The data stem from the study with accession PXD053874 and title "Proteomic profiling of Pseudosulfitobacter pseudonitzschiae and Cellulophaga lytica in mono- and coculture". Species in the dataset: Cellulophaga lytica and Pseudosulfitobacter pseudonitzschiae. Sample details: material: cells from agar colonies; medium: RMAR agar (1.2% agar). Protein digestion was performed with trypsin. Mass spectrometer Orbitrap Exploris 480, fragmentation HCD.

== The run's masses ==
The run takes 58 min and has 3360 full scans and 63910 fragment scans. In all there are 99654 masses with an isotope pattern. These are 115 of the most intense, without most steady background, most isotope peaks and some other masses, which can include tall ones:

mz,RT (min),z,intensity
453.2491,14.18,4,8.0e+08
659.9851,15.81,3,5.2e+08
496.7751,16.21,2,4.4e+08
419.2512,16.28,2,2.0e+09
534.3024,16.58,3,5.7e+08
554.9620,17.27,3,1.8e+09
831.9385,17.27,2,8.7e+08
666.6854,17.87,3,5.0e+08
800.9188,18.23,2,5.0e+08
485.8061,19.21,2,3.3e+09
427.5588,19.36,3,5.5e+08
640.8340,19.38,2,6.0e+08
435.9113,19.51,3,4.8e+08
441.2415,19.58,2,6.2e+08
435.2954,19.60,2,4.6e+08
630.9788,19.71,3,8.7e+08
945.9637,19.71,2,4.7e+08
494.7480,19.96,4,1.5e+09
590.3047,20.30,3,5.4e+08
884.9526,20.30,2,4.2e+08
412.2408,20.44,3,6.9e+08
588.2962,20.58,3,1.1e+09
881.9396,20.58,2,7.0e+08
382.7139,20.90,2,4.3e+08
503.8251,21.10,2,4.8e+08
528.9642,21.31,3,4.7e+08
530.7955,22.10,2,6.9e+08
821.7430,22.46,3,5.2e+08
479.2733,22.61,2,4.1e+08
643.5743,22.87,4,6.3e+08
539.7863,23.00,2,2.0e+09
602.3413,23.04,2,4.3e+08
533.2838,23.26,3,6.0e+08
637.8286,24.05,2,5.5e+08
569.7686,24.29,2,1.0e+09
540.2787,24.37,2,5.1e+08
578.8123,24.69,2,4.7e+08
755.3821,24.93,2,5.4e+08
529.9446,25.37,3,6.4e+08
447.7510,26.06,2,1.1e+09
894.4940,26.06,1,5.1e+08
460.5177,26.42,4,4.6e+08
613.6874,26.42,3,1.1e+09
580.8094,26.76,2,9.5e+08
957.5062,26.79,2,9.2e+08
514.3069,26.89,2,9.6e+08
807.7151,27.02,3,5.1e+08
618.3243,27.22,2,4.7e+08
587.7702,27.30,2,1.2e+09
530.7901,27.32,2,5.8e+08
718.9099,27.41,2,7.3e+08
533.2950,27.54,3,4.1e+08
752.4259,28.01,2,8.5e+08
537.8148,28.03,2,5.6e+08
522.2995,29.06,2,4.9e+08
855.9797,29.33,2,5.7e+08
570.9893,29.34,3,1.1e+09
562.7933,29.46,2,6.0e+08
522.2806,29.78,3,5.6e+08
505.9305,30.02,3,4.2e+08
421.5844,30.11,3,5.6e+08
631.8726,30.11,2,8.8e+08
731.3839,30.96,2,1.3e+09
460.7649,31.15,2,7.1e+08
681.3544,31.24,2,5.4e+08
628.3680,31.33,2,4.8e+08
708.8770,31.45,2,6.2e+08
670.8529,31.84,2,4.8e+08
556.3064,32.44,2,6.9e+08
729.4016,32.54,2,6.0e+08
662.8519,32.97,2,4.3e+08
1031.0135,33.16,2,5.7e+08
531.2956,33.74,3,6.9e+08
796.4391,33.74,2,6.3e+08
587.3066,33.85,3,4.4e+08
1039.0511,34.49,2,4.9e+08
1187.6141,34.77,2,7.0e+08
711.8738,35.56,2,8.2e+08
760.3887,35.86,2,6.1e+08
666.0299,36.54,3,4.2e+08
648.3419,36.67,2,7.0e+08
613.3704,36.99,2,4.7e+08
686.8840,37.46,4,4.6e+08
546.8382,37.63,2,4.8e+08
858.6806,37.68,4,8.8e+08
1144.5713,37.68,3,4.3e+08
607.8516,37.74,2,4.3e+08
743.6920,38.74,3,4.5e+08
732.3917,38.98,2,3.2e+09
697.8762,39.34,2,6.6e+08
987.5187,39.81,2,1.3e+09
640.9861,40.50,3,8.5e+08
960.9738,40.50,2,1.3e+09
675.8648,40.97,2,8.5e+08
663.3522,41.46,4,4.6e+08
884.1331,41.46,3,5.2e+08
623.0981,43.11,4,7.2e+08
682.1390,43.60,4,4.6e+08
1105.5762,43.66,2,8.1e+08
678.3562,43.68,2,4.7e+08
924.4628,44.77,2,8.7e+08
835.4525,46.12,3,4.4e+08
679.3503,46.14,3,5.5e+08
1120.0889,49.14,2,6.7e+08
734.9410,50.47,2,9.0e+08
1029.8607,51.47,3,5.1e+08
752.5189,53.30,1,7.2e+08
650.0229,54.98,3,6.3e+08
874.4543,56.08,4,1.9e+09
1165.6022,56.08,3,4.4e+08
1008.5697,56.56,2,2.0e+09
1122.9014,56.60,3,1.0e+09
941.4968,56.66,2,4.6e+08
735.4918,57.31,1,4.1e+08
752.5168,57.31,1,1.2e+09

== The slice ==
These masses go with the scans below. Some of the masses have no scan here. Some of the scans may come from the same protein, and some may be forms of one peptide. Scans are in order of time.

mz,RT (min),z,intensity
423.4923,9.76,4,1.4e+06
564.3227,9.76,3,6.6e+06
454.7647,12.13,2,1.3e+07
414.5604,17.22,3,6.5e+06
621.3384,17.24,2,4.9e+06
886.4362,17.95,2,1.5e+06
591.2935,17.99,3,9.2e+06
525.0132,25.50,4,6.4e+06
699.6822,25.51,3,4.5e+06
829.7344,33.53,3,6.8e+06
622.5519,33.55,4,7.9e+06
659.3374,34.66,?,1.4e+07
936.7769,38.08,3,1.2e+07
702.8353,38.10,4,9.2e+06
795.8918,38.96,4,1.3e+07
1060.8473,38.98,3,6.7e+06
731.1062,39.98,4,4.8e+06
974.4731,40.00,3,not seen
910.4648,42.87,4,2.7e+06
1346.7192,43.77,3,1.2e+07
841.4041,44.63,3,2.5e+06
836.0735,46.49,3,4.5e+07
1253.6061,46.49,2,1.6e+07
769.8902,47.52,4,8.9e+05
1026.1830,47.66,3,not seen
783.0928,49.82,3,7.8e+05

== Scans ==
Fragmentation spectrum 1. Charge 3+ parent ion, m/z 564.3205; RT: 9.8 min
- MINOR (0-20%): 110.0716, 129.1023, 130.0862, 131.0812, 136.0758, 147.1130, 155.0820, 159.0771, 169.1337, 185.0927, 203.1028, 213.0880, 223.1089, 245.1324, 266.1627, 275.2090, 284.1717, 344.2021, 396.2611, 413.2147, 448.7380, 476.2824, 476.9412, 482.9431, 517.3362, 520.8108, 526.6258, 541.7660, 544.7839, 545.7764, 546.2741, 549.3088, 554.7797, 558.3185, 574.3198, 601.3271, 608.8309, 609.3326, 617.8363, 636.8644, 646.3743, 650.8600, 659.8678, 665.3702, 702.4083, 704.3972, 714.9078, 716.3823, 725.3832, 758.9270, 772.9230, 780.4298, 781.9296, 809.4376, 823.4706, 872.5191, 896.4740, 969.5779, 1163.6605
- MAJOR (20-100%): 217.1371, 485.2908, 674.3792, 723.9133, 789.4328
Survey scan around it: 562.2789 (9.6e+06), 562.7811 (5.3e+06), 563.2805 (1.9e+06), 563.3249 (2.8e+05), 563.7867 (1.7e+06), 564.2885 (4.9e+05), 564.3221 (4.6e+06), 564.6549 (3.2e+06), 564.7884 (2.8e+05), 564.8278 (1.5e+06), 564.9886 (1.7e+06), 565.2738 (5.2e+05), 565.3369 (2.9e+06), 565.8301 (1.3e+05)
Peptide: LMVIHRETGKIEHK (prob. 0.99)
Source protein: S-adenosylmethionine:tRNA ribosyltransferase-isomerase (queA, F0RDQ5)
Assigned peaks:
147.1130,y1
284.1717,y2
413.2147,y3
549.3088,y9^2
617.8363,y10^2
674.3792,y11^2
723.9133,y12^2
482.9431,y12^3
789.4328,y13^2
526.6258,y13^3
245.1324,b2
344.2021,b3
704.3972,b12^2
772.9230,b13^2
129.1023,y1-H2O
130.0862,y1-NH3
266.1627,y2-H2O
608.8309,y10-H2O^2
665.3702,y11-H2O^2
714.9078,y12-H2O^2
780.4298,y13-H2O^2
574.3198,b10-H2O^2
217.1371,a2
558.3185,precursor-H2O^3
131.0812,int(TG-CO)
159.0771,int(TG)
110.0716,immonium H
609.3326,y10-H2O^2 M+1

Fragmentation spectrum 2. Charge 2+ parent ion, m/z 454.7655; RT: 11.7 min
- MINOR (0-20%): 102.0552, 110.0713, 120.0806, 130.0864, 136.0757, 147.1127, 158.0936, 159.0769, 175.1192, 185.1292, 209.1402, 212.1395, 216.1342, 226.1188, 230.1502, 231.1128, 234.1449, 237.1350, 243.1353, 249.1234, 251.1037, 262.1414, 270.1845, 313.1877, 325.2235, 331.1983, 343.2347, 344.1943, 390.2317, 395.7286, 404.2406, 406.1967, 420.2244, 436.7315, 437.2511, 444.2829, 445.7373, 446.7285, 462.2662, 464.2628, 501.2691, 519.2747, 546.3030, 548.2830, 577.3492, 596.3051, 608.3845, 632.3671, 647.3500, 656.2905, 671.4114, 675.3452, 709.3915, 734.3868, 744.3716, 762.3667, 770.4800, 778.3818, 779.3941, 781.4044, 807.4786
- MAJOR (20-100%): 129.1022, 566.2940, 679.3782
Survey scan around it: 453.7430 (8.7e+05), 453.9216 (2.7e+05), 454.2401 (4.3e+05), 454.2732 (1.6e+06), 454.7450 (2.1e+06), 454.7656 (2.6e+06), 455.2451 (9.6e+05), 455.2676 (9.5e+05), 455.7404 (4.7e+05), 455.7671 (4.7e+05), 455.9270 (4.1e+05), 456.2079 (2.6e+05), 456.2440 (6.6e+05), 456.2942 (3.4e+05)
Peptide: TKIEYVR (prob. 0.99)
Source protein: Thioesterase superfamily protein (Celly_2940, F0RC93)
Assigned peaks:
175.1192,y1
437.2511,y3
566.2940,y4
679.3782,y5
807.4786,y6
404.2406,y6^2
230.1502,b2
343.2347,b3
158.0936,y1-NH3
420.2244,y3-NH3
548.2830,y4-H2O
395.7286,y6-NH3^2
212.1395,b2-H2O
325.2235,b3-H2O
406.1967,int(IEY)
102.0552,immonium E
136.0757,immonium Y

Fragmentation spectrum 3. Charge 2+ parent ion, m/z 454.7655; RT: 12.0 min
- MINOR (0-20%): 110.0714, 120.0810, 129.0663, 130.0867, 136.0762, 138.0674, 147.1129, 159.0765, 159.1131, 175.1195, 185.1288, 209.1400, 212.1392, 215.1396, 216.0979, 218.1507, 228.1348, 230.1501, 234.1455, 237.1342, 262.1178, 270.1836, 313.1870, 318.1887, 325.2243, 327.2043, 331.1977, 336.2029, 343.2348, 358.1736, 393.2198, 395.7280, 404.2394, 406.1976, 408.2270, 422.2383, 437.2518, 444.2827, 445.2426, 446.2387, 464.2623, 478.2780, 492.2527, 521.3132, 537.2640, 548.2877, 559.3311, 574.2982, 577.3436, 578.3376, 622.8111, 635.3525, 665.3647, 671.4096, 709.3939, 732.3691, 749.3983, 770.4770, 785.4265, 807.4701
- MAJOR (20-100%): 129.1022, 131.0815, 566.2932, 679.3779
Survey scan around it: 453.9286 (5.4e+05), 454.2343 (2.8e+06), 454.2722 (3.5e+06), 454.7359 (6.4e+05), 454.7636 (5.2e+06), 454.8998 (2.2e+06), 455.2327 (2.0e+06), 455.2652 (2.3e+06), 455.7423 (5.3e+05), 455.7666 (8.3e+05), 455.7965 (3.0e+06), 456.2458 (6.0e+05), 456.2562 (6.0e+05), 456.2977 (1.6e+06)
Same precursor as scan 2 and at about the same time. Shared peaks include that scan's b2, b3, y1, y3, y4, y5, y6 and y6^2.
Peptide: TKIEYVR (prob. 0.99)
Source protein: Thioesterase superfamily protein (Celly_2940, F0RC93)
Assigned peaks:
175.1195,y1
437.2518,y3
566.2932,y4
679.3779,y5
807.4701,y6
404.2394,y6^2
230.1501,b2
343.2348,b3
548.2877,y4-H2O
395.7280,y6-NH3^2
212.1392,b2-H2O
325.2243,b3-H2O
406.1976,int(IEY)
136.0762,immonium Y

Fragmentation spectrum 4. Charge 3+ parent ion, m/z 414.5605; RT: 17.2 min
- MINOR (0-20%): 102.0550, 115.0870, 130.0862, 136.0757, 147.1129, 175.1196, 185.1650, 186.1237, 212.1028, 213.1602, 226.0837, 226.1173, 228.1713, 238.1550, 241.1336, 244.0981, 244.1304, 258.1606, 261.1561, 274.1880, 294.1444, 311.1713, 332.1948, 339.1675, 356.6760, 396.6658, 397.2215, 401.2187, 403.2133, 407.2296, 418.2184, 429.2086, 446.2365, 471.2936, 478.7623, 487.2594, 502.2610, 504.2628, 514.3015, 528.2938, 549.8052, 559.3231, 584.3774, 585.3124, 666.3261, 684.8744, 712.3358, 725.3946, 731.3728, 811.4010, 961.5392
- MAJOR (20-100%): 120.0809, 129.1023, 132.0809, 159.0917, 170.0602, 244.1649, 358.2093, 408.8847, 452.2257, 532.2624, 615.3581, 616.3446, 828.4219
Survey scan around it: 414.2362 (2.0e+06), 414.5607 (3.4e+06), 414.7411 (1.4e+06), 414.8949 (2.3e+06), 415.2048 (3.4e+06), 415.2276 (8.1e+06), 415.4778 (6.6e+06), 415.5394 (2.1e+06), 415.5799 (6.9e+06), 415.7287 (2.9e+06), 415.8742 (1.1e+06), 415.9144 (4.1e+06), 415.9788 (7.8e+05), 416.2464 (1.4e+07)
Peptide: WVKPGDLNANK (prob. 0.99)
Source protein: Thioesterase superfamily protein (Celly_2940, F0RC93)
Assigned peaks:
147.1129,y1
261.1561,y2
332.1948,y3
446.2365,y4
559.3231,y5
731.3728,y7
828.4219,y8
478.7623,y9^2
528.2938,y10^2
129.1023,y1-H2O
130.0862,y1-NH3
244.1304,y2-NH3
429.2086,y4-NH3
811.4010,y8-NH3
397.2215,b3-NH3
666.3261,b6-NH3
258.1606,a2
408.8847,precursor-NH3^3
159.0917,immonium W

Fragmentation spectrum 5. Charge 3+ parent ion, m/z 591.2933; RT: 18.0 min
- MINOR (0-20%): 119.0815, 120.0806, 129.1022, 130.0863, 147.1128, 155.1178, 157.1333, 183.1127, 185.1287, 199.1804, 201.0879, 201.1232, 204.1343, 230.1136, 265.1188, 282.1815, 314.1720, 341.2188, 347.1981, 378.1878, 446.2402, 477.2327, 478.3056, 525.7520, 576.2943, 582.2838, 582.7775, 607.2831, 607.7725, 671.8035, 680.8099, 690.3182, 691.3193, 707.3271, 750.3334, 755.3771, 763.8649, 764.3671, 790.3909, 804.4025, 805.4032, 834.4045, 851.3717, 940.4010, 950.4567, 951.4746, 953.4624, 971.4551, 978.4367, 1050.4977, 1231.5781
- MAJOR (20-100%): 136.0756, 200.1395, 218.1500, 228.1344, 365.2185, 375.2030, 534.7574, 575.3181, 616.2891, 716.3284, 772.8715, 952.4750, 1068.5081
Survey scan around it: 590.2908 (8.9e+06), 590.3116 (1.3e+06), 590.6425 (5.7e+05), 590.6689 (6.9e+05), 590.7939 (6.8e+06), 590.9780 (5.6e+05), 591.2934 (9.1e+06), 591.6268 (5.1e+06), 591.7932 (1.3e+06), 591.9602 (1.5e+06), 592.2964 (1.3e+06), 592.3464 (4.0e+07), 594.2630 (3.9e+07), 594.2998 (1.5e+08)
Peptide: NLLAEYPSEHRDEAK (prob. 0.99)
Source protein: S-adenosylmethionine:tRNA ribosyltransferase-isomerase (queA, F0RDQ5)
Assigned peaks:
147.1128,y1
218.1500,y2
755.3771,y6
971.4551,y8
1068.5081,y9
534.7574,y9^2
1231.5781,y10
616.2891,y10^2
680.8099,y11^2
716.3284,y12^2
772.8715,y13^2
228.1344,b2
341.2188,b3
129.1022,y1-H2O
130.0863,y1-NH3
201.1232,y2-NH3
1050.4977,y9-H2O
525.7520,y9-H2O^2
607.2831,y10-H2O^2
607.7725,y10-NH3^2
671.8035,y11-H2O^2
707.3271,y12-H2O^2
763.8649,y13-H2O^2
200.1395,a2
157.1333,int(LA-CO)
185.1287,int(LA)
201.0879,int(AE)
314.1720,int(LAE)
477.2327,int(LAEY)
136.0756,immonium Y
764.3671,y13-H2O^2 M+1

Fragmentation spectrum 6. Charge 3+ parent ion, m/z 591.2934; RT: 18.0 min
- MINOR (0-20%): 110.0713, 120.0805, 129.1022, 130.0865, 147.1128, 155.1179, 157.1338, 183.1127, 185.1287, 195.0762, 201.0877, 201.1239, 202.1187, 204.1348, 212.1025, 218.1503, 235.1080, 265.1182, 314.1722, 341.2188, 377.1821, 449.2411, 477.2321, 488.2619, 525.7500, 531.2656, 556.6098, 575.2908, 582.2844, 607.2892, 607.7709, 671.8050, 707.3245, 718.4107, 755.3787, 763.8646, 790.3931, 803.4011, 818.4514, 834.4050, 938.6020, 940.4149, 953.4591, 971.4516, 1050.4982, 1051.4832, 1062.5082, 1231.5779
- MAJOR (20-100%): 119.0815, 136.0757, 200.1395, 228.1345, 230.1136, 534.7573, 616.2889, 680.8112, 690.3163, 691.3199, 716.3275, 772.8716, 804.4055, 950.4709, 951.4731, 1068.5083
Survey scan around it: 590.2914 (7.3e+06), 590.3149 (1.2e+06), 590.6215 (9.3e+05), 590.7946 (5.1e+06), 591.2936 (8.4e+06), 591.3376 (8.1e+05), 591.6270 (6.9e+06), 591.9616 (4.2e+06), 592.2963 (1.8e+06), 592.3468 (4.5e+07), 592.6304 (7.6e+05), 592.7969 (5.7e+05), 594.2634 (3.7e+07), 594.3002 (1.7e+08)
The same precursor as scan 5 and at about the same time. Recurring here: scan 5's y8, y9, y9^2, y10, y10^2, y11^2, y12^2 and y13^2.
Peptide: NLLAEYPSEHRDEAK (prob. 0.99)
Source protein: S-adenosylmethionine:tRNA ribosyltransferase-isomerase (queA, F0RDQ5)
Assigned peaks:
147.1128,y1
218.1503,y2
755.3787,y6
971.4516,y8
1068.5083,y9
534.7573,y9^2
1231.5779,y10
616.2889,y10^2
680.8112,y11^2
716.3275,y12^2
772.8716,y13^2
228.1345,b2
341.2188,b3
129.1022,y1-H2O
130.0865,y1-NH3
201.1239,y2-NH3
1050.4982,y9-H2O
1051.4832,y9-NH3
525.7500,y9-H2O^2
607.2892,y10-H2O^2
607.7709,y10-NH3^2
671.8050,y11-H2O^2
707.3245,y12-H2O^2
763.8646,y13-H2O^2
200.1395,a2
157.1338,int(LA-CO)
185.1287,int(LA)
201.0877,int(AE)
314.1722,int(LAE)
477.2321,int(LAEY)
110.0713,immonium H
136.0757,immonium Y

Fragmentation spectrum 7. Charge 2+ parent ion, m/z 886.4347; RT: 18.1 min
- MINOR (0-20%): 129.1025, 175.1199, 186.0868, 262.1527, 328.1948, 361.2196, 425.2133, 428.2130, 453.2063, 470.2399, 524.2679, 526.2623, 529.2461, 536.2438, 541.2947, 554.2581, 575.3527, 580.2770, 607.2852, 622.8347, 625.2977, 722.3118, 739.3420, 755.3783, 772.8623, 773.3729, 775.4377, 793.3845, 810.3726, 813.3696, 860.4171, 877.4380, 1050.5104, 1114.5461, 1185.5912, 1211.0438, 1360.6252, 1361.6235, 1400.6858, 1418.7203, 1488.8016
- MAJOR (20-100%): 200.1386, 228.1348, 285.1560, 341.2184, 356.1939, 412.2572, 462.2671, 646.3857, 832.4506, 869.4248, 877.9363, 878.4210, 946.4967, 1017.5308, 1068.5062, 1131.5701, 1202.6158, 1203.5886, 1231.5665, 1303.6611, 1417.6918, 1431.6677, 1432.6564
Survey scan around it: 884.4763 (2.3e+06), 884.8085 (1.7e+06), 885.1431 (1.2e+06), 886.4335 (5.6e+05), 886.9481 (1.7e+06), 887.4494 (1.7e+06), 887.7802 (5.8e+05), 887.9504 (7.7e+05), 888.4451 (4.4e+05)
Same neutral mass as scan 5, in a different charge state and at about the same time. Shared peaks include scan 5's b2, b3, y6, y9, y10 and y13^2.
Peptide: NLLAEYPSEHRDEAK (prob. 0.99)
Source protein: S-adenosylmethionine:tRNA ribosyltransferase-isomerase (queA, F0RDQ5)
Assigned peaks:
755.3783,y6
1068.5062,y9
1231.5665,y10
1360.6252,y11
1431.6677,y12
772.8623,y13^2
228.1348,b2
341.2184,b3
412.2572,b4
541.2947,b5
813.3696,b14^2
129.1025,y1-H2O
1050.5104,y9-H2O
607.2852,y10-H2O^2
524.2679,b5-NH3
200.1386,a2
877.4380,precursor-H2O^2
877.9363,precursor-NH3^2
1361.6235,y11 M+1

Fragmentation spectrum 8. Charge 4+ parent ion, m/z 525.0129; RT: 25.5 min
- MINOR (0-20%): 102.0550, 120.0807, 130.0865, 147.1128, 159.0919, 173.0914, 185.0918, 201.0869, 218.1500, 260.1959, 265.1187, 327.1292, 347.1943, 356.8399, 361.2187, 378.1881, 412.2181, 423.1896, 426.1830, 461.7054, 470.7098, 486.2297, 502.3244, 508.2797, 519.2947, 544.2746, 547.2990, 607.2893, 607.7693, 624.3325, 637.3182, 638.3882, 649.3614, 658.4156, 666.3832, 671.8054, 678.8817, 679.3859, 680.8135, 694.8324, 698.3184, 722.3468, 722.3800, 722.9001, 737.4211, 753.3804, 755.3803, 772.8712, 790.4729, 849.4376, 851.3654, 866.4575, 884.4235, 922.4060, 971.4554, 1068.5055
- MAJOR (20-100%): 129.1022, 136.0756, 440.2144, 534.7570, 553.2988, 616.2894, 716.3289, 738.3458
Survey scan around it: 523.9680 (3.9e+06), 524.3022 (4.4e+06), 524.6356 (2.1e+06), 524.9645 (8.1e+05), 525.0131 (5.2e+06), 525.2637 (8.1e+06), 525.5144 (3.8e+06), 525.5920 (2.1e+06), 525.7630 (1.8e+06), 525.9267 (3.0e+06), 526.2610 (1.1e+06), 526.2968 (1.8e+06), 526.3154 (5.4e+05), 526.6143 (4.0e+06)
Compared with scan 6, the neutral mass is about 325.16 Da heavier. The peaks in common include that scan's y6, y8, y9, y9^2, y10^2, y11^2, y12^2 and y13^2. Shifted by that mass: that scan's b2 to 553.2988 (b5 here), b3 to 666.3832 (b6 here).
Peptide: LPDNLLAEYPSEHRDEAK (prob. 0.99)
Source protein: S-adenosylmethionine:tRNA ribosyltransferase-isomerase (queA, F0RDQ5)
Assigned peaks:
147.1128,y1
218.1500,y2
347.1943,y3
755.3803,y6
884.4235,y7
971.4554,y8
486.2297,y8^2
1068.5055,y9
534.7570,y9^2
356.8399,y9^3
616.2894,y10^2
680.8135,y11^2
716.3289,y12^2
772.8712,y13^2
440.2144,b4
553.2988,b5
666.3832,b6
737.4211,b7
866.4575,b8
129.1022,y1-H2O
130.0865,y1-NH3
607.2893,y10-H2O^2
671.8054,y11-H2O^2
423.1896,b4-NH3
649.3614,b6-NH3
849.4376,b8-NH3
412.2181,a4
638.3882,a6
173.0914,int(AE-CO)
185.0918,int(PS)
201.0869,int(AE)
327.1292,int(PDN)
624.3325,int(PDNLLA)
102.0550,immonium E
136.0756,immonium Y

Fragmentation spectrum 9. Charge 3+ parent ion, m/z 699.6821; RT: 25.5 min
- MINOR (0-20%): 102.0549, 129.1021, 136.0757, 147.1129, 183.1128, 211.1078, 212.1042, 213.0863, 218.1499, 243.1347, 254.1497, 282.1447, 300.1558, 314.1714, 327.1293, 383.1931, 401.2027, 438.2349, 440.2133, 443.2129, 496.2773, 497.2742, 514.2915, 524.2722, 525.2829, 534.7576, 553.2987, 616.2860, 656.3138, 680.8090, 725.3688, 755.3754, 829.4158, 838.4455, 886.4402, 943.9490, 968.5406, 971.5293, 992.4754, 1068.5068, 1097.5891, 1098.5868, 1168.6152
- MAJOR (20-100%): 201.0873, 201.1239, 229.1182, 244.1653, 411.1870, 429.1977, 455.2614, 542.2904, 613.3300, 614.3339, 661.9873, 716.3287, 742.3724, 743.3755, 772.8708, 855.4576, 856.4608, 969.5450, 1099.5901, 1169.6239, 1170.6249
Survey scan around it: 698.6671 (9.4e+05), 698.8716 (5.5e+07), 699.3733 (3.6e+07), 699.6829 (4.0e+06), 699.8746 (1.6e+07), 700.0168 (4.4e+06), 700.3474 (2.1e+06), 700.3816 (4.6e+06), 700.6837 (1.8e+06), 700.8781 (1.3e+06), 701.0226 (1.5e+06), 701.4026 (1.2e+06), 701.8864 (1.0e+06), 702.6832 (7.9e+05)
Same neutral mass as scan 8, at another charge and at about the same time. Recurring here: scan 8's y2, y6, y9, y9^2, y10^2, y11^2, y12^2 and y13^2.
Peptide: LPDNLLAEYPSEHRDEAK (prob. 0.99)
Source protein: S-adenosylmethionine:tRNA ribosyltransferase-isomerase (queA, F0RDQ5)
Assigned peaks:
147.1129,y1
218.1499,y2
755.3754,y6
1068.5068,y9
534.7576,y9^2
616.2860,y10^2
680.8090,y11^2
716.3287,y12^2
772.8708,y13^2
829.4158,y14^2
886.4402,y15^2
943.9490,y16^2
992.4754,y17^2
661.9873,y17^3
440.2133,b4
553.2987,b5
129.1021,y1-H2O
201.1239,y2-NH3
102.0549,immonium E
136.0757,immonium Y

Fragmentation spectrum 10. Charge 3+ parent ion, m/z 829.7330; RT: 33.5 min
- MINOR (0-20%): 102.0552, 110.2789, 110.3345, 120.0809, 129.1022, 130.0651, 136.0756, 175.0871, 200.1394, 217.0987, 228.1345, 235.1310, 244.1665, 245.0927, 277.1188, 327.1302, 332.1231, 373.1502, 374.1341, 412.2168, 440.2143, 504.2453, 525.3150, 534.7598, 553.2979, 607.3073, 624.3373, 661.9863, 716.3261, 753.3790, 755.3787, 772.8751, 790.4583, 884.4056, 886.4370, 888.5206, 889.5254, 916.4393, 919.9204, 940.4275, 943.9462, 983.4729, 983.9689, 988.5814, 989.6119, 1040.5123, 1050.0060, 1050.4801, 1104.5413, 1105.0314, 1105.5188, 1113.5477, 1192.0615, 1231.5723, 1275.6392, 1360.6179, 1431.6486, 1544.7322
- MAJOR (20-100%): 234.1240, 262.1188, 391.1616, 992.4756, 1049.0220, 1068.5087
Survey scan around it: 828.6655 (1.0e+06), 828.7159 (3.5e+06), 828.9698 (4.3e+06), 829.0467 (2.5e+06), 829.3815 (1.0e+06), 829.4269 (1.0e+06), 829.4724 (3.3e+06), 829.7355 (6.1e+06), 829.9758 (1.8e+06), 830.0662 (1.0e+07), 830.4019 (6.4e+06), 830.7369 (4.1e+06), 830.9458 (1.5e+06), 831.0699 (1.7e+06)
Compared with scan 9, this peptide measures about 390.15 Da heavier. Shared peaks include scan 9's y6, y9, y9^2, y13^2, y15^2, y16^2 and y17^2.
Peptide: NFELPDNLLAEYPSEHRDEAK (prob. 0.99)
Source protein: S-adenosylmethionine:tRNA ribosyltransferase-isomerase (queA, F0RDQ5)
Assigned peaks:
755.3787,y6
1068.5087,y9
534.7598,y9^2
1231.5723,y10
1360.6179,y11
1431.6486,y12
1544.7322,y13
772.8751,y13^2
886.4370,y15^2
943.9462,y16^2
992.4756,y17^2
1049.0220,y18^2
1113.5477,y19^2
262.1188,b2
391.1616,b3
504.2453,b4
716.3261,b6
129.1022,y1-H2O
200.1394,y2-H2O
983.4729,y17-H2O^2
983.9689,y17-NH3^2
1040.5123,y18-NH3^2
1104.5413,y19-H2O^2
1105.0314,y19-NH3^2
245.0927,b2-NH3
373.1502,b3-H2O
374.1341,b3-NH3
234.1240,a2
228.1345,int(NL)
277.1188,int(FE)
327.1302,int(PDN)
440.2143,int(LPDN)
553.2979,int(PDNLL)
624.3373,int(PDNLLA)
102.0552,immonium E
120.0809,immonium F
136.0756,immonium Y

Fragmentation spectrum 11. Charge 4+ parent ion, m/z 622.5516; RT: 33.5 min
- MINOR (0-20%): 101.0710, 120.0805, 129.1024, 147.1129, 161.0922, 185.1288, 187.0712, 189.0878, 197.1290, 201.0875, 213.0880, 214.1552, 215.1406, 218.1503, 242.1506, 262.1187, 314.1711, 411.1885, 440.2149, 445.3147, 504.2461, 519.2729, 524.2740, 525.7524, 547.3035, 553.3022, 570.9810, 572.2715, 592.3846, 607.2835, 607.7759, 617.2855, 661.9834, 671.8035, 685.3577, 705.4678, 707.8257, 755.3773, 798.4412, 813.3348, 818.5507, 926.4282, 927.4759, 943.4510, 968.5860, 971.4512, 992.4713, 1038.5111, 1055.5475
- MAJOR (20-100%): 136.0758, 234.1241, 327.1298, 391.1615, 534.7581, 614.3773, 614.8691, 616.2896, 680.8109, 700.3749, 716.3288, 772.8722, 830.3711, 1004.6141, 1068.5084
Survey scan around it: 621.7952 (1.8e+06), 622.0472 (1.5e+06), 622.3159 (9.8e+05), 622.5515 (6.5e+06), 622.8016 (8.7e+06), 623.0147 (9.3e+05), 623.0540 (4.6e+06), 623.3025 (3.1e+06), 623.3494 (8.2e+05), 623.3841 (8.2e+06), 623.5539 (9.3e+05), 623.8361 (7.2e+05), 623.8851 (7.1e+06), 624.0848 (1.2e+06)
The same neutral mass as scan 10, in a different charge state and at about the same time. The peaks in common include scan 10's b3, b4, b6, y6, y9, y9^2, y13^2 and y17^2.
Peptide: NFELPDNLLAEYPSEHRDEAK (prob. 0.99)
Source protein: S-adenosylmethionine:tRNA ribosyltransferase-isomerase (queA, F0RDQ5)
Assigned peaks:
147.1129,y1
218.1503,y2
755.3773,y6
971.4512,y8
1068.5084,y9
534.7581,y9^2
616.2896,y10^2
680.8109,y11^2
772.8722,y13^2
992.4713,y17^2
661.9834,y17^3
262.1187,b2
391.1615,b3
504.2461,b4
716.3288,b6
830.3711,b7
943.4510,b8
129.1024,y1-H2O
525.7524,y9-H2O^2
607.2835,y10-H2O^2
607.7759,y10-NH3^2
671.8035,y11-H2O^2
813.3348,b7-NH3
926.4282,b8-NH3
234.1241,a2
185.1288,int(LA)
201.0875,int(AE)
213.0880,int(PD)
314.1711,int(LAE)
327.1298,int(PDN)
440.2149,int(LPDN)
553.3022,int(PDNLL)
120.0805,immonium F
136.0758,immonium Y

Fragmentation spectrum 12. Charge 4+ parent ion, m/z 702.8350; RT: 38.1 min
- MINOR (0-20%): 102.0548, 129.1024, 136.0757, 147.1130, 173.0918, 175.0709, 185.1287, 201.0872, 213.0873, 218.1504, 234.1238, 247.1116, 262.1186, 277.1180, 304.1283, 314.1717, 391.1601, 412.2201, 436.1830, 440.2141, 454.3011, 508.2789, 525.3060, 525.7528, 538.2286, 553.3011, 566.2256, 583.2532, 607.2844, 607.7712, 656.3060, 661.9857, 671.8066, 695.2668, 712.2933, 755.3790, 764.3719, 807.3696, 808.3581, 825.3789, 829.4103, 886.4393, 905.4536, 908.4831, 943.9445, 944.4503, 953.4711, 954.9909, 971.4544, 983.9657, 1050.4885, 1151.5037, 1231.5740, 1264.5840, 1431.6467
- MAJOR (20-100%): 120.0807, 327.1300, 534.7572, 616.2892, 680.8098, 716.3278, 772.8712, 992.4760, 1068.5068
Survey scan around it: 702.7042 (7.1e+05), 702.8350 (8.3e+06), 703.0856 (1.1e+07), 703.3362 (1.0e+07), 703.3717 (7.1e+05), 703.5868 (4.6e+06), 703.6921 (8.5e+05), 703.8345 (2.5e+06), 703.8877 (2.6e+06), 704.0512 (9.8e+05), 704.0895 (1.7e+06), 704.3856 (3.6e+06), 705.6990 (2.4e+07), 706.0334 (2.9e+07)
Relative to scan 11, the neutral mass is about 321.13 Da heavier. Shared peaks include scan 11's y8, y9, y9^2, y10^2, y11^2, y13^2, y17^2 and y17^3. Shifted by that mass: scan 11's b2 to 583.2532 (b5 here), b3 to 712.2933 (b6 here), b4 to 825.3789 (b7 here), b7 to 1151.5037 (b10 here), b8 to 1264.5840 (b11 here).
Peptide: SSFNFELPDNLLAEYPSEHRDEAK (prob. 0.99)
Source protein: S-adenosylmethionine:tRNA ribosyltransferase-isomerase (queA, F0RDQ5)
Assigned peaks:
147.1130,y1
218.1504,y2
755.3790,y6
971.4544,y8
1068.5068,y9
534.7572,y9^2
1231.5740,y10
616.2892,y10^2
680.8098,y11^2
1431.6467,y12
716.3278,y12^2
772.8712,y13^2
829.4103,y14^2
886.4393,y15^2
943.9445,y16^2
992.4760,y17^2
661.9857,y17^3
175.0709,b2
436.1830,b4
583.2532,b5
712.2933,b6
825.3789,b7
1151.5037,b10
1264.5840,b11
129.1024,y1-H2O
1050.4885,y9-H2O
525.7528,y9-H2O^2
607.2844,y10-H2O^2
607.7712,y10-NH3^2
671.8066,y11-H2O^2
983.9657,y17-NH3^2
304.1283,b3-H2O
566.2256,b5-NH3
695.2668,b6-NH3
807.3696,b7-H2O
808.3581,b7-NH3
173.0918,int(AE-CO)
185.1287,int(LA)
201.0872,int(AE)
213.0873,int(PD)
234.1238,int(FN-CO)
262.1186,int(FN)
277.1180,int(FE)
314.1717,int(LAE)
327.1300,int(PDN)
391.1601,int(NFE)
440.2141,int(LPDN)
538.2286,int(FNFE)
553.3011,int(PDNLL)
102.0548,immonium E
120.0807,immonium F
136.0757,immonium Y
944.4503,y16^2 M+1

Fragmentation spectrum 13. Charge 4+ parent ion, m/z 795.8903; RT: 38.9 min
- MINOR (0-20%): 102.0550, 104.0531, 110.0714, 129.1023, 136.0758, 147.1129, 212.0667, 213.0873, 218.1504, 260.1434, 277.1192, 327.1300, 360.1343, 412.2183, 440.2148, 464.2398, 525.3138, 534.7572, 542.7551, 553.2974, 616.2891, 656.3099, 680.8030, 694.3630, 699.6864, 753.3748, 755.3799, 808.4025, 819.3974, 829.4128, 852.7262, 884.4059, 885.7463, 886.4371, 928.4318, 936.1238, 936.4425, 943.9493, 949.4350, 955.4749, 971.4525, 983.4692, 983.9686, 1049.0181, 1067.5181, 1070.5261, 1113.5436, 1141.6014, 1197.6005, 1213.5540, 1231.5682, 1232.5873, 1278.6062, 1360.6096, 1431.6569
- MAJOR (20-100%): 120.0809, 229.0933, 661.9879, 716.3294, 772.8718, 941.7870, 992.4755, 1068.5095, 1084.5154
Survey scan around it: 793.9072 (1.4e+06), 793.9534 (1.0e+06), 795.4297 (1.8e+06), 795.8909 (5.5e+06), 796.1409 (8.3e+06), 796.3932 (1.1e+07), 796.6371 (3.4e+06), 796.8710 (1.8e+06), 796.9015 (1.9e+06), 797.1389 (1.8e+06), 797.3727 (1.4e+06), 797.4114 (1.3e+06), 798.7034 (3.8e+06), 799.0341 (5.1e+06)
Relative to scan 12, the neutral mass is about 372.22 Da heavier. Recurring here: scan 12's y12, y12^2, y13^2, y14^2, y15^2, y16^2, y17^2 and y17^3. Moved by the same mass: scan 12's b4 to 808.4025 (b7 here), b5 to 955.4749 (b8 here), b6 to 1084.5154 (b9 here), b7 to 1197.6005 (b10 here).
Peptide: MKLSSFNFELPDNLLAEYPSEHRDEAK (prob. 0.99)
Source protein: S-adenosylmethionine:tRNA ribosyltransferase-isomerase (queA, F0RDQ5)
Assigned peaks:
147.1129,y1
218.1504,y2
755.3799,y6
971.4525,y8
1068.5095,y9
534.7572,y9^2
1231.5682,y10
616.2891,y10^2
1360.6096,y11
1431.6569,y12
716.3294,y12^2
772.8718,y13^2
829.4128,y14^2
886.4371,y15^2
943.9493,y16^2
992.4755,y17^2
661.9879,y17^3
1049.0181,y18^2
699.6864,y18^3
1113.5436,y19^2
260.1434,b2
694.3630,b6
808.4025,b7
955.4749,b8
1084.5154,b9
1197.6005,b10
129.1023,y1-H2O
1213.5540,y10-H2O
983.4692,y17-H2O^2
983.9686,y17-NH3^2
213.0873,int(PD)
277.1192,int(FE)
327.1300,int(PDN)
440.2148,int(LPDN)
553.2974,int(PDNLL)
102.0550,immonium E
104.0531,immonium M
110.0714,immonium H
120.0809,immonium F
136.0758,immonium Y

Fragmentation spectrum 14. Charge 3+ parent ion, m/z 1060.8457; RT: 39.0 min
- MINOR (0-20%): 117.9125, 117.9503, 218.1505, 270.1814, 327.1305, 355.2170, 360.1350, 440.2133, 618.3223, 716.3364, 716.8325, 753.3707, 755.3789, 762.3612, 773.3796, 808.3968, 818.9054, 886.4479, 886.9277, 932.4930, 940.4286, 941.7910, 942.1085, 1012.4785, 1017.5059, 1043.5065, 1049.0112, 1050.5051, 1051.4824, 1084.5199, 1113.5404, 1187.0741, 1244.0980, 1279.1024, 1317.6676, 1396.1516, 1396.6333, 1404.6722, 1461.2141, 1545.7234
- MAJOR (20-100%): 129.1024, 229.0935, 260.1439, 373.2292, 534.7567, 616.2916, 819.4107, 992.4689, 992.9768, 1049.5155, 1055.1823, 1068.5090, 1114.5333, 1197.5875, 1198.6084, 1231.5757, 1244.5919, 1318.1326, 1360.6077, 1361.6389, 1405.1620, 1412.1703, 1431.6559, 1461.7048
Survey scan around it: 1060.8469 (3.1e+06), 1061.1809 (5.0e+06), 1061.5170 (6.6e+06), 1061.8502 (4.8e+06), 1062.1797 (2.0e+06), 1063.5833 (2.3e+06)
The same neutral mass as scan 13, at another charge and at about the same time. Recurring here: scan 13's y10^2, y11, y12, y12^2, y15^2, y17^2, y18^2 and y19^2.
Peptide: MKLSSFNFELPDNLLAEYPSEHRDEAK (prob. 0.90)
Source protein: S-adenosylmethionine:tRNA ribosyltransferase-isomerase (queA, F0RDQ5)
Assigned peaks:
218.1505,y2
618.3223,y5
755.3789,y6
1068.5090,y9
534.7567,y9^2
1231.5757,y10
616.2916,y10^2
1360.6077,y11
1431.6559,y12
716.3364,y12^2
886.4479,y15^2
992.4689,y17^2
1049.0112,y18^2
1113.5404,y19^2
1187.0741,y20^2
1244.0980,y21^2
1404.6722,y24^2
1461.2141,y25^2
260.1439,b2
373.2292,b3
808.3968,b7
1084.5199,b9
1197.5875,b10
762.3612,b13^2
818.9054,b14^2
129.1024,y1-H2O
1050.5051,y9-H2O
1051.4824,y9-NH3
1396.1516,y24-NH3^2
355.2170,b3-H2O
753.3707,b13-H2O^2
1055.1823,precursor-NH3^3
327.1305,int(PDN)
440.2133,int(LPDN)
716.8325,y12^2 M+1
819.4107,b14^2 M+1
992.9768,y17^2 M+1
1244.5919,y21^2 M+1
1405.1620,y24^2 M+1

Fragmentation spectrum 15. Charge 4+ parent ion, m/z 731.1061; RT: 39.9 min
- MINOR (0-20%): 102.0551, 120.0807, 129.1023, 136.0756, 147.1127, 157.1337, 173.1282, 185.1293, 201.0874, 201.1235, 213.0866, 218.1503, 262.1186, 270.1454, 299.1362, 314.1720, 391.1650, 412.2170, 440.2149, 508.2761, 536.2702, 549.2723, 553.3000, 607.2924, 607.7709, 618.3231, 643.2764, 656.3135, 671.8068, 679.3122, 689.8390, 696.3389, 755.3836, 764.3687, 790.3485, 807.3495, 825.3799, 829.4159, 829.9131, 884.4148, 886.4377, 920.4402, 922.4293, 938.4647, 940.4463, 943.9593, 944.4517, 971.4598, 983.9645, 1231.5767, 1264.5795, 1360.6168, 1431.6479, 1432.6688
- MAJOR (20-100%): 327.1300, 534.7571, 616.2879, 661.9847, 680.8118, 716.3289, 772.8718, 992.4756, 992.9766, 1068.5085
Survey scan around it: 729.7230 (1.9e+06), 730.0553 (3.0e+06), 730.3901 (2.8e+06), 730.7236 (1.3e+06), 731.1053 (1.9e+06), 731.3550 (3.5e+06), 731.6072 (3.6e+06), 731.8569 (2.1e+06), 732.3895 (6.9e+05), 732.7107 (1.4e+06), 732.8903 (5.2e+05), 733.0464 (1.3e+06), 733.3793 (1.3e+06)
Against scan 12, the neutral mass is about 113.08 Da heavier. The peaks in common include scan 12's y12, y12^2, y13^2, y14^2, y15^2, y16^2, y17^2 and y17^3. Moved by the same mass: that scan's b4 to 549.2723 (b5 here), b5 to 696.3389 (b6 here), b6 to 825.3799 (b7 here), b7 to 938.4647 (b8 here), b10 to 1264.5795 (b11 here).
Peptide: LSSFNFELPDNLLAEYPSEHRDEAK (prob. 0.99)
Source protein: S-adenosylmethionine:tRNA ribosyltransferase-isomerase (queA, F0RDQ5)
Assigned peaks:
147.1127,y1
218.1503,y2
618.3231,y5
755.3836,y6
884.4148,y7
971.4598,y8
1068.5085,y9
534.7571,y9^2
1231.5767,y10
616.2879,y10^2
1360.6168,y11
680.8118,y11^2
1431.6479,y12
716.3289,y12^2
772.8718,y13^2
829.4159,y14^2
886.4377,y15^2
943.9593,y16^2
992.4756,y17^2
661.9847,y17^3
201.1235,b2
549.2723,b5
696.3389,b6
825.3799,b7
938.4647,b8
1264.5795,b11
129.1023,y1-H2O
607.2924,y10-H2O^2
607.7709,y10-NH3^2
671.8068,y11-H2O^2
764.3687,y13-NH3^2
983.9645,y17-NH3^2
270.1454,b3-H2O
679.3122,b6-NH3
173.1282,a2
157.1337,int(LA-CO)
185.1293,int(LA)
201.0874,int(AE)
213.0866,int(PD)
262.1186,int(FN)
314.1720,int(LAE)
327.1300,int(PDN)
391.1650,int(NFE)
440.2149,int(LPDN)
553.3000,int(PDNLL)
102.0551,immonium E
120.0807,immonium F
136.0756,immonium Y
829.9131,y14^2 M+1
992.9766,y17^2 M+1

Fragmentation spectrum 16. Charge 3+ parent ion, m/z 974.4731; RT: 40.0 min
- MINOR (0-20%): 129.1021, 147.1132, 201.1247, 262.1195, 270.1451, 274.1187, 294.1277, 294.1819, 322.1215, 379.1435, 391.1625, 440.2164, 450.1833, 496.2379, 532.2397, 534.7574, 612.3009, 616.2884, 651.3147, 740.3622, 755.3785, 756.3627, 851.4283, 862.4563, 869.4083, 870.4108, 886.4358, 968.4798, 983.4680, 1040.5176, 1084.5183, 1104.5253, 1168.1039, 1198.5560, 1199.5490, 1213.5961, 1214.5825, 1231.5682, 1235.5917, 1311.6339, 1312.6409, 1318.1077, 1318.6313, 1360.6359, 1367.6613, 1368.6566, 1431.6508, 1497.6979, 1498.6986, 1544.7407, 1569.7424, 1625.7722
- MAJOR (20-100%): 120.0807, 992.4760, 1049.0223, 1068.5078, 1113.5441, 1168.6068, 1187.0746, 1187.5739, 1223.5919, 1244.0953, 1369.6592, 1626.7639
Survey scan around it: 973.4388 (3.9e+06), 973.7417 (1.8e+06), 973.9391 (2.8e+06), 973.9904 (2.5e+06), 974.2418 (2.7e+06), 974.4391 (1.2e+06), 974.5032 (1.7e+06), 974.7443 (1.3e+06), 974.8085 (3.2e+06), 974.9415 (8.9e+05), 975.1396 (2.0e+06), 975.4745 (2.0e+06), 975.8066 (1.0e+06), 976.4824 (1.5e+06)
Same neutral mass as scan 15, in a different charge state and at about the same time. The peaks in common include that scan's y6, y9, y9^2, y10, y10^2, y12, y15^2 and y17^2.
Peptide: LSSFNFELPDNLLAEYPSEHRDEAK (prob. 0.99)
Source protein: S-adenosylmethionine:tRNA ribosyltransferase-isomerase (queA, F0RDQ5)
Assigned peaks:
147.1132,y1
755.3785,y6
1068.5078,y9
534.7574,y9^2
1231.5682,y10
616.2884,y10^2
1431.6508,y12
1544.7407,y13
886.4358,y15^2
992.4760,y17^2
1049.0223,y18^2
1113.5441,y19^2
1187.0746,y20^2
1244.0953,y21^2
201.1247,b2
129.1021,y1-H2O
983.4680,y17-H2O^2
1040.5176,y18-NH3^2
1104.5253,y19-H2O^2
1235.5917,y21-NH3^2
270.1451,b3-H2O
532.2397,b5-NH3
968.4798,precursor-H2O^3
262.1195,int(FN)
391.1625,int(NFE)
440.2164,int(LPDN)
120.0807,immonium F
1187.5739,y20^2 M+1

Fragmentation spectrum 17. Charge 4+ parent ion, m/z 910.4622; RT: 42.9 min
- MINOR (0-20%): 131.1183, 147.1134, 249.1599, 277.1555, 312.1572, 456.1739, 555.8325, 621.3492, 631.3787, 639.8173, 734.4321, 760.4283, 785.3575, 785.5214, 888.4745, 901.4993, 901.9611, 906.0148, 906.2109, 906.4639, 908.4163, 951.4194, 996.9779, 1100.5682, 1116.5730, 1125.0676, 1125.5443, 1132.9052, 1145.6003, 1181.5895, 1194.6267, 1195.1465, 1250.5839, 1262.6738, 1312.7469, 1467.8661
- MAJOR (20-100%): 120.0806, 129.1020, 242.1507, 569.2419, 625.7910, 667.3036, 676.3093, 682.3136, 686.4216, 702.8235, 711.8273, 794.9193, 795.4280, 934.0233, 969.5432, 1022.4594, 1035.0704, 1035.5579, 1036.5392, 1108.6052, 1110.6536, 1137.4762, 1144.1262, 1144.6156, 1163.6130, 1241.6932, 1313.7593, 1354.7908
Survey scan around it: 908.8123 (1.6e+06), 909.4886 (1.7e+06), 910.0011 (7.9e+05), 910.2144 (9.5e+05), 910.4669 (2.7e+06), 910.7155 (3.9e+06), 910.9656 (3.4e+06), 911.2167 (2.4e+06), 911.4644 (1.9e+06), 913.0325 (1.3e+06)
Peptide: none found

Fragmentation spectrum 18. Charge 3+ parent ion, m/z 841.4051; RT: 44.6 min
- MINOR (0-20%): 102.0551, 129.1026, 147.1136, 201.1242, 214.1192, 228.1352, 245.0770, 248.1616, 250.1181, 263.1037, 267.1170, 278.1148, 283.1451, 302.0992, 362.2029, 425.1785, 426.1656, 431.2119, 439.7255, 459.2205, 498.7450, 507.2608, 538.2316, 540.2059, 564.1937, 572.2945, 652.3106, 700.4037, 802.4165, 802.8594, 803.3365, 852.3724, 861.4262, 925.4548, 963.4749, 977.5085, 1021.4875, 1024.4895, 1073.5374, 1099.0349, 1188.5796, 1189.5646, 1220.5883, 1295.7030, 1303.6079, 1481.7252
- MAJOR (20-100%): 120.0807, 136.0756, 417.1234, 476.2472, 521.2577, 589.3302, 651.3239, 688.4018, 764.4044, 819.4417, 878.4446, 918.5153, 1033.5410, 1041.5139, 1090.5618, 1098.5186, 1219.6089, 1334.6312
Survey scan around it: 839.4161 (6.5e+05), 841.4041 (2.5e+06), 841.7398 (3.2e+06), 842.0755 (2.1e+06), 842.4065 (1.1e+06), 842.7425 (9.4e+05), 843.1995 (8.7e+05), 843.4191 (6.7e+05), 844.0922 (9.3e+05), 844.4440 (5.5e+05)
Peptide: M[Oxidation]FKDLINYFDEGDVMVLNNTK (prob. 0.99)
Source protein: S-adenosylmethionine:tRNA ribosyltransferase-isomerase (queA, F0RDQ5)
Assigned peaks:
147.1136,y1
248.1616,y2
362.2029,y3
476.2472,y4
589.3302,y5
688.4018,y6
819.4417,y7
918.5153,y8
1033.5410,y9
1090.5618,y10
1219.6089,y11
1334.6312,y12
538.2316,b4
651.3239,b5
764.4044,b6
878.4446,b7
439.7255,b7^2
1041.5139,b8
521.2577,b8^2
1188.5796,b9
1303.6079,b10
652.3106,b10^2
802.8594,b13^2
852.3724,b14^2
129.1026,y1-H2O
459.2205,y4-NH3
802.4165,y7-NH3
1073.5374,y10-NH3
700.4037,b6-CH4SO
861.4262,b7-NH3
431.2119,b7-NH3^2
977.5085,b8-CH4SO
1024.4895,b8-NH3
267.1170,a2
228.1352,int(IN)
245.0770,int(DE)
250.1181,int(NY-CO)
263.1037,int(FD)
278.1148,int(NY)
302.0992,int(DEG)
426.1656,int(YFD)
102.0551,immonium E
120.0807,immonium F
136.0756,immonium Y

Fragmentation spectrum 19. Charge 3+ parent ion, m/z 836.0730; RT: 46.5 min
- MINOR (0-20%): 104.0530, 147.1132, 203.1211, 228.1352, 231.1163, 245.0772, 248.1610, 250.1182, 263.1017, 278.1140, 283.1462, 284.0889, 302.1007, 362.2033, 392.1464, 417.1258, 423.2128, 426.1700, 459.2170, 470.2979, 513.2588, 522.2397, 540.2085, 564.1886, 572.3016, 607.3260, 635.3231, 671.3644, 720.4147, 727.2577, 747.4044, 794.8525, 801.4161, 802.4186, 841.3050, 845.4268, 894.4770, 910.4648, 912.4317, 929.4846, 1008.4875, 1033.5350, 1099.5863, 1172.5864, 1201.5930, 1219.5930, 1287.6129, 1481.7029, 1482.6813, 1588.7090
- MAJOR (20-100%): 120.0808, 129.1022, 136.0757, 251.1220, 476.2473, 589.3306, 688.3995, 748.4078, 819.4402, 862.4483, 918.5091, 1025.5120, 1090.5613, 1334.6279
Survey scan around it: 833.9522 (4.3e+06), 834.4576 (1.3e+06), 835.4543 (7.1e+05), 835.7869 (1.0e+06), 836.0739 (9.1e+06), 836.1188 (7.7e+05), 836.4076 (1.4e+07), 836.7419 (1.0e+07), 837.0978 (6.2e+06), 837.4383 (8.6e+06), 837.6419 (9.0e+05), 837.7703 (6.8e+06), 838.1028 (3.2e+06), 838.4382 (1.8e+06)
Against scan 18, the neutral mass is about 16.00 Da lighter. Shared peaks include scan 18's y5, y6, y7, y8, y9, y10, y11 and y12. Shifted by that mass: scan 18's b4 to 522.2397, b5 to 635.3231, b6 to 748.4078, b7 to 862.4483, b8 to 1025.5120.
Peptide: MFKDLINYFDEGDVMVLNNTK (prob. 0.99)
Source protein: S-adenosylmethionine:tRNA ribosyltransferase-isomerase (queA, F0RDQ5)
Assigned peaks:
147.1132,y1
248.1610,y2
362.2033,y3
476.2473,y4
589.3306,y5
688.3995,y6
819.4402,y7
918.5091,y8
1033.5350,y9
1090.5613,y10
1219.5930,y11
1334.6279,y12
1481.7029,y13
522.2397,b4
635.3231,b5
748.4078,b6
862.4483,b7
1025.5120,b8
513.2588,b8^2
1172.5864,b9
1287.6129,b10
1588.7090,b13
794.8525,b13^2
129.1022,y1-H2O
459.2170,y4-NH3
572.3016,y5-NH3
802.4186,y7-NH3
1201.5930,y11-H2O
845.4268,b7-NH3
423.2128,b7-NH3^2
1008.4875,b8-NH3
251.1220,a2
607.3260,a5
720.4147,a6
203.1211,int(VM-CO)
228.1352,int(IN)
231.1163,int(VM)
245.0772,int(DE)
250.1182,int(NY-CO)
263.1017,int(FD)
278.1140,int(NY)
284.0889,int(DEG-H2O)
302.1007,int(DEG)
392.1464,int(FDE)
417.1258,int(DEGD)
426.1700,int(YFD)
470.2979,int(KDLI)
540.2085,int(NYFD)
104.0530,immonium M
120.0808,immonium F
136.0757,immonium Y

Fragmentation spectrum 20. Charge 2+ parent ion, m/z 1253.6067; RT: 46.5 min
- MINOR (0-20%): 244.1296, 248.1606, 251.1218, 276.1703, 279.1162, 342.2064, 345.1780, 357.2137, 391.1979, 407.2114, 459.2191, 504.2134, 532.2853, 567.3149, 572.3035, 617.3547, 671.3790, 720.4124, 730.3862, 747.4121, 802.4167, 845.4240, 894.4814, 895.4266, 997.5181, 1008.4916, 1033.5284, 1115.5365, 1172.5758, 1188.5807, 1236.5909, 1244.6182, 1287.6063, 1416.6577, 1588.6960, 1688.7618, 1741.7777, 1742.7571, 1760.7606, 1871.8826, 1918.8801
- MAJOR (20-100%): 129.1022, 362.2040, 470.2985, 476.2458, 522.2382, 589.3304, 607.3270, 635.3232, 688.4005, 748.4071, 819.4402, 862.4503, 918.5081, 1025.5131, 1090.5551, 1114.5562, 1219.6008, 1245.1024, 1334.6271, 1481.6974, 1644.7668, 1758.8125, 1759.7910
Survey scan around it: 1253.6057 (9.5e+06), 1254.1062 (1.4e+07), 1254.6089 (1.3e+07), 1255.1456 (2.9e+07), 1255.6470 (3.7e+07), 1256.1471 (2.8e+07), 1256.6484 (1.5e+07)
Same neutral mass as scan 19, in a different charge state and at about the same time. The peaks in common include scan 19's y6, y7, y8, y9, y10, y11, y12 and y13.
Peptide: MFKDLINYFDEGDVMVLNNTK (prob. 0.99)
Source protein: S-adenosylmethionine:tRNA ribosyltransferase-isomerase (queA, F0RDQ5)
Assigned peaks:
248.1606,y2
362.2040,y3
476.2458,y4
589.3304,y5
688.4005,y6
819.4402,y7
918.5081,y8
1033.5284,y9
1090.5551,y10
1219.6008,y11
1334.6271,y12
1481.6974,y13
1644.7668,y14
1758.8125,y15
1871.8826,y16
1114.5562,y19^2
279.1162,b2
407.2114,b3
522.2382,b4
635.3232,b5
748.4071,b6
862.4503,b7
1025.5131,b8
1172.5758,b9
1287.6063,b10
1416.6577,b11
1588.6960,b13
129.1022,y1-H2O
345.1780,y3-NH3
459.2191,y4-NH3
572.3035,y5-NH3
671.3790,y6-NH3
802.4167,y7-NH3
1741.7777,y15-NH3
845.4240,b7-NH3
1008.4916,b8-NH3
251.1218,a2
607.3270,a5
720.4124,a6
997.5181,a8
244.1296,int(KD)
276.1703,int(FK)
357.2137,int(KDL)
391.1979,int(FKD)
470.2985,int(KDLI)

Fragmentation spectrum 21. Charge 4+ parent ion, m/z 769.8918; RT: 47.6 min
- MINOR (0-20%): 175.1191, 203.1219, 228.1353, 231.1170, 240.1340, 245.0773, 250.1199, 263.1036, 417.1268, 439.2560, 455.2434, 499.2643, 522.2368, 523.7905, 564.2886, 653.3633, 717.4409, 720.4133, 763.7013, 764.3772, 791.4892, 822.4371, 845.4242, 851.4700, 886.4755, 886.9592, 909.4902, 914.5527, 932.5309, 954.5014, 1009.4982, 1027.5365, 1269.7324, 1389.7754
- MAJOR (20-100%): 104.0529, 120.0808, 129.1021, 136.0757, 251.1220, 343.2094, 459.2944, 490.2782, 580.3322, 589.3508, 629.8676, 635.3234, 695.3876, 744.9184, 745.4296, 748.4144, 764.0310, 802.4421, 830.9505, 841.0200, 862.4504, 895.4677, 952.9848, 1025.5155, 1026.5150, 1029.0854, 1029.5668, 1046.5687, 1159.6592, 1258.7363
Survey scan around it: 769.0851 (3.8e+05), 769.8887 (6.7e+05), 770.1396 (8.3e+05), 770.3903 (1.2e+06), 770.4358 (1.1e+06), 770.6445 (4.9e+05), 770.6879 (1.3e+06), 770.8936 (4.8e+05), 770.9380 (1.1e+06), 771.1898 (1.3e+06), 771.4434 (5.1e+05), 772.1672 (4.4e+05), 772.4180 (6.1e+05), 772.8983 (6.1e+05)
Compared with scan 20, the neutral mass is about 570.34 Da heavier. Shared peaks include that scan's b4, b5, b6, b7 and b8. Moved by the same mass: that scan's y3 to 932.5309 (y8 here), y4 to 1046.5687 (y9 here), y5 to 1159.6592 (y10 here), y6 to 1258.7363 (y11 here), y7 to 1389.7754 (y12 here).
Peptide: MFKDLINYFDEGDVMVLNNTKVFPAR (prob. 0.99)
Source protein: S-adenosylmethionine:tRNA ribosyltransferase-isomerase (queA, F0RDQ5)
Assigned peaks:
175.1191,y1
343.2094,y3
490.2782,y4
589.3508,y5
717.4409,y6
932.5309,y8
1046.5687,y9
523.7905,y9^2
1159.6592,y10
580.3322,y10^2
1258.7363,y11
629.8676,y11^2
1389.7754,y12
695.3876,y12^2
744.9184,y13^2
802.4421,y14^2
830.9505,y15^2
895.4677,y16^2
952.9848,y17^2
1026.5150,y18^2
522.2368,b4
635.3234,b5
748.4144,b6
862.4504,b7
1025.5155,b8
822.4371,y15-NH3^2
886.9592,y16-NH3^2
845.4242,b7-NH3
251.1220,a2
720.4133,a6
203.1219,int(VM-CO)
228.1353,int(IN)
231.1170,int(VM)
245.0773,int(DE)
263.1036,int(FD)
417.1268,int(DEGD)
104.0529,immonium M
120.0808,immonium F
136.0757,immonium Y

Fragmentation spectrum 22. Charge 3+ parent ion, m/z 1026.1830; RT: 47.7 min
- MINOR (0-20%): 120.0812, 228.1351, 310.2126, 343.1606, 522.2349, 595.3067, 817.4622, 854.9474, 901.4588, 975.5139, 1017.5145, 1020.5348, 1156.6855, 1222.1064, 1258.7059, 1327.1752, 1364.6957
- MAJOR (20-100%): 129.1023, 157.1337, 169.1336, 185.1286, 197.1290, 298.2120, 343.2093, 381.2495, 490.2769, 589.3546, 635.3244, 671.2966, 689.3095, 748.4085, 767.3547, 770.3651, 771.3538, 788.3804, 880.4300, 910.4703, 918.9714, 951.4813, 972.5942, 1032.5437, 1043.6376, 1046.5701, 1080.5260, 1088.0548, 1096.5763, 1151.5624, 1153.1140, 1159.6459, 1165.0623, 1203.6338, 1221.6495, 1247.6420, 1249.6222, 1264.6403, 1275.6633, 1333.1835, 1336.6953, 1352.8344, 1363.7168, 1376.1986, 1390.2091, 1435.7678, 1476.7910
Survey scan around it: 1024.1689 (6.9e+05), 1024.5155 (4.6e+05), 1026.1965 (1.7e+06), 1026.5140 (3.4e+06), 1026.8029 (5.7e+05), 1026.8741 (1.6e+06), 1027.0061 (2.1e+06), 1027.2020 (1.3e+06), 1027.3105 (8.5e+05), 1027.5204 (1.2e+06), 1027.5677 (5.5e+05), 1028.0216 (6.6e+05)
Same neutral mass as scan 21, in a different charge state and at about the same time. Shared peaks include scan 21's b4, b5, b6, y3, y4, y5, y9 and y10.
Peptide: MFKDLINYFDEGDVMVLNNTKVFPAR (prob. 0.90)
Source protein: S-adenosylmethionine:tRNA ribosyltransferase-isomerase (queA, F0RDQ5)
Assigned peaks:
343.2093,y3
490.2769,y4
589.3546,y5
1046.5701,y9
1159.6459,y10
1258.7059,y11
1165.0623,y20^2
522.2349,b4
635.3244,b5
748.4085,b6
1017.5145,y18-H2O^2
1327.1752,y23-NH3^2
120.0812,immonium F

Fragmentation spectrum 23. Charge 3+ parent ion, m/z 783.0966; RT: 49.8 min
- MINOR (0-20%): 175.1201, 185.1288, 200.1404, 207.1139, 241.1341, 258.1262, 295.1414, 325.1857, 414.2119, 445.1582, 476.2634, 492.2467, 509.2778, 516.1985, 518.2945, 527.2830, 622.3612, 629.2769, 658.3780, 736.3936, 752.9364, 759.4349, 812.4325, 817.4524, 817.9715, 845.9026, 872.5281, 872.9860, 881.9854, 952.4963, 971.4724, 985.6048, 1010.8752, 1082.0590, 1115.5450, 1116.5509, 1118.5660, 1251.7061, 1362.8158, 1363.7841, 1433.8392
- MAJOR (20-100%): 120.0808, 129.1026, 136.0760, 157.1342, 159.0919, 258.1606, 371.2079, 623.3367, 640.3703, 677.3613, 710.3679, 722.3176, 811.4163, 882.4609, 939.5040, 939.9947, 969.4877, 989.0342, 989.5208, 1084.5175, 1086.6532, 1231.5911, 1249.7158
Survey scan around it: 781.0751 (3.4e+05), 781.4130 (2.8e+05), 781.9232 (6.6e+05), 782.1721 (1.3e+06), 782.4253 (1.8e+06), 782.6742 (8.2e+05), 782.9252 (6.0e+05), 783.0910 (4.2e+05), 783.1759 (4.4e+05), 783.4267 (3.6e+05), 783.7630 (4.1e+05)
Peptide: LAWVDEEAALYTIIQLENKK (prob. 0.90)
Source protein: Thioesterase superfamily protein (Celly_2940, F0RC93)
Assigned peaks:
518.2945,y4
759.4349,y6
872.5281,y7
985.6048,y8
1086.6532,y9
1249.7158,y10
1362.8158,y11
1433.8392,y12
752.9364,y13^2
881.9854,y15^2
939.5040,y16^2
989.0342,y17^2
185.1288,b2
371.2079,b3
129.1026,y1-H2O
872.9860,y15-H2O^2
157.1342,a2
445.1582,int(DEEA)
136.0760,immonium Y
159.0919,immonium W

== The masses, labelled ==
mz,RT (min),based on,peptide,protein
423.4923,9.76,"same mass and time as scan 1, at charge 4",LMVIHRETGKIEHK,queA
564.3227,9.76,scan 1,LMVIHRETGKIEHK,queA
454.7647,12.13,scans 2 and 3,TKIEYVR,Thioesterase superfamily protein (F0RC93)
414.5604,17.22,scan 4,WVKPGDLNANK,Thioesterase superfamily protein (F0RC93)
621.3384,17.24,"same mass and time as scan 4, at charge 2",WVKPGDLNANK,Thioesterase superfamily protein (F0RC93)
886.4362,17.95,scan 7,NLLAEYPSEHRDEAK,queA
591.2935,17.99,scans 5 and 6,NLLAEYPSEHRDEAK,queA
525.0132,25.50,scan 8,LPDNLLAEYPSEHRDEAK,queA
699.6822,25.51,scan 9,LPDNLLAEYPSEHRDEAK,queA
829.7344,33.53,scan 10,NFELPDNLLAEYPSEHRDEAK,queA
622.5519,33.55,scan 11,NFELPDNLLAEYPSEHRDEAK,queA
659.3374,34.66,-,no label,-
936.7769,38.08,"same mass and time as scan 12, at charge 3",SSFNFELPDNLLAEYPSEHRDEAK,queA
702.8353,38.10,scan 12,SSFNFELPDNLLAEYPSEHRDEAK,queA
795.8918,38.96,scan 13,MKLSSFNFELPDNLLAEYPSEHRDEAK,queA
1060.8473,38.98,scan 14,MKLSSFNFELPDNLLAEYPSEHRDEAK,queA
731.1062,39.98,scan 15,LSSFNFELPDNLLAEYPSEHRDEAK,queA
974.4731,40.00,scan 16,LSSFNFELPDNLLAEYPSEHRDEAK,queA
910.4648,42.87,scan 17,no label,-
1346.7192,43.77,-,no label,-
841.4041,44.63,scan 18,M[Oxidation]FKDLINYFDEGDVMVLNNTK,queA
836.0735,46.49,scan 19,MFKDLINYFDEGDVMVLNNTK,queA
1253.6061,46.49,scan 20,MFKDLINYFDEGDVMVLNNTK,queA
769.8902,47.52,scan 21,MFKDLINYFDEGDVMVLNNTKVFPAR,queA
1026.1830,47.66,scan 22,MFKDLINYFDEGDVMVLNNTKVFPAR,queA
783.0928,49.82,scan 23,LAWVDEEAALYTIIQLENKK,Thioesterase superfamily protein (F0RC93)

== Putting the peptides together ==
- Scans 1, 5, 6, 7, 8, 9, 10, 11, 12, 13, 14, 15, 16, 18, 19, 20, 21 and 22: 9 peptides of S-adenosylmethionine:tRNA ribosyltransferase-isomerase (queA, F0RDQ5). These scans cover residues 1-67 of its 349 residues.
- Scans 2, 3, 4 and 23: 3 peptides of Thioesterase superfamily protein (Celly_2940, F0RC93). These scans cover residues 8-18, 26-45 and 118-124 of its 129 residues.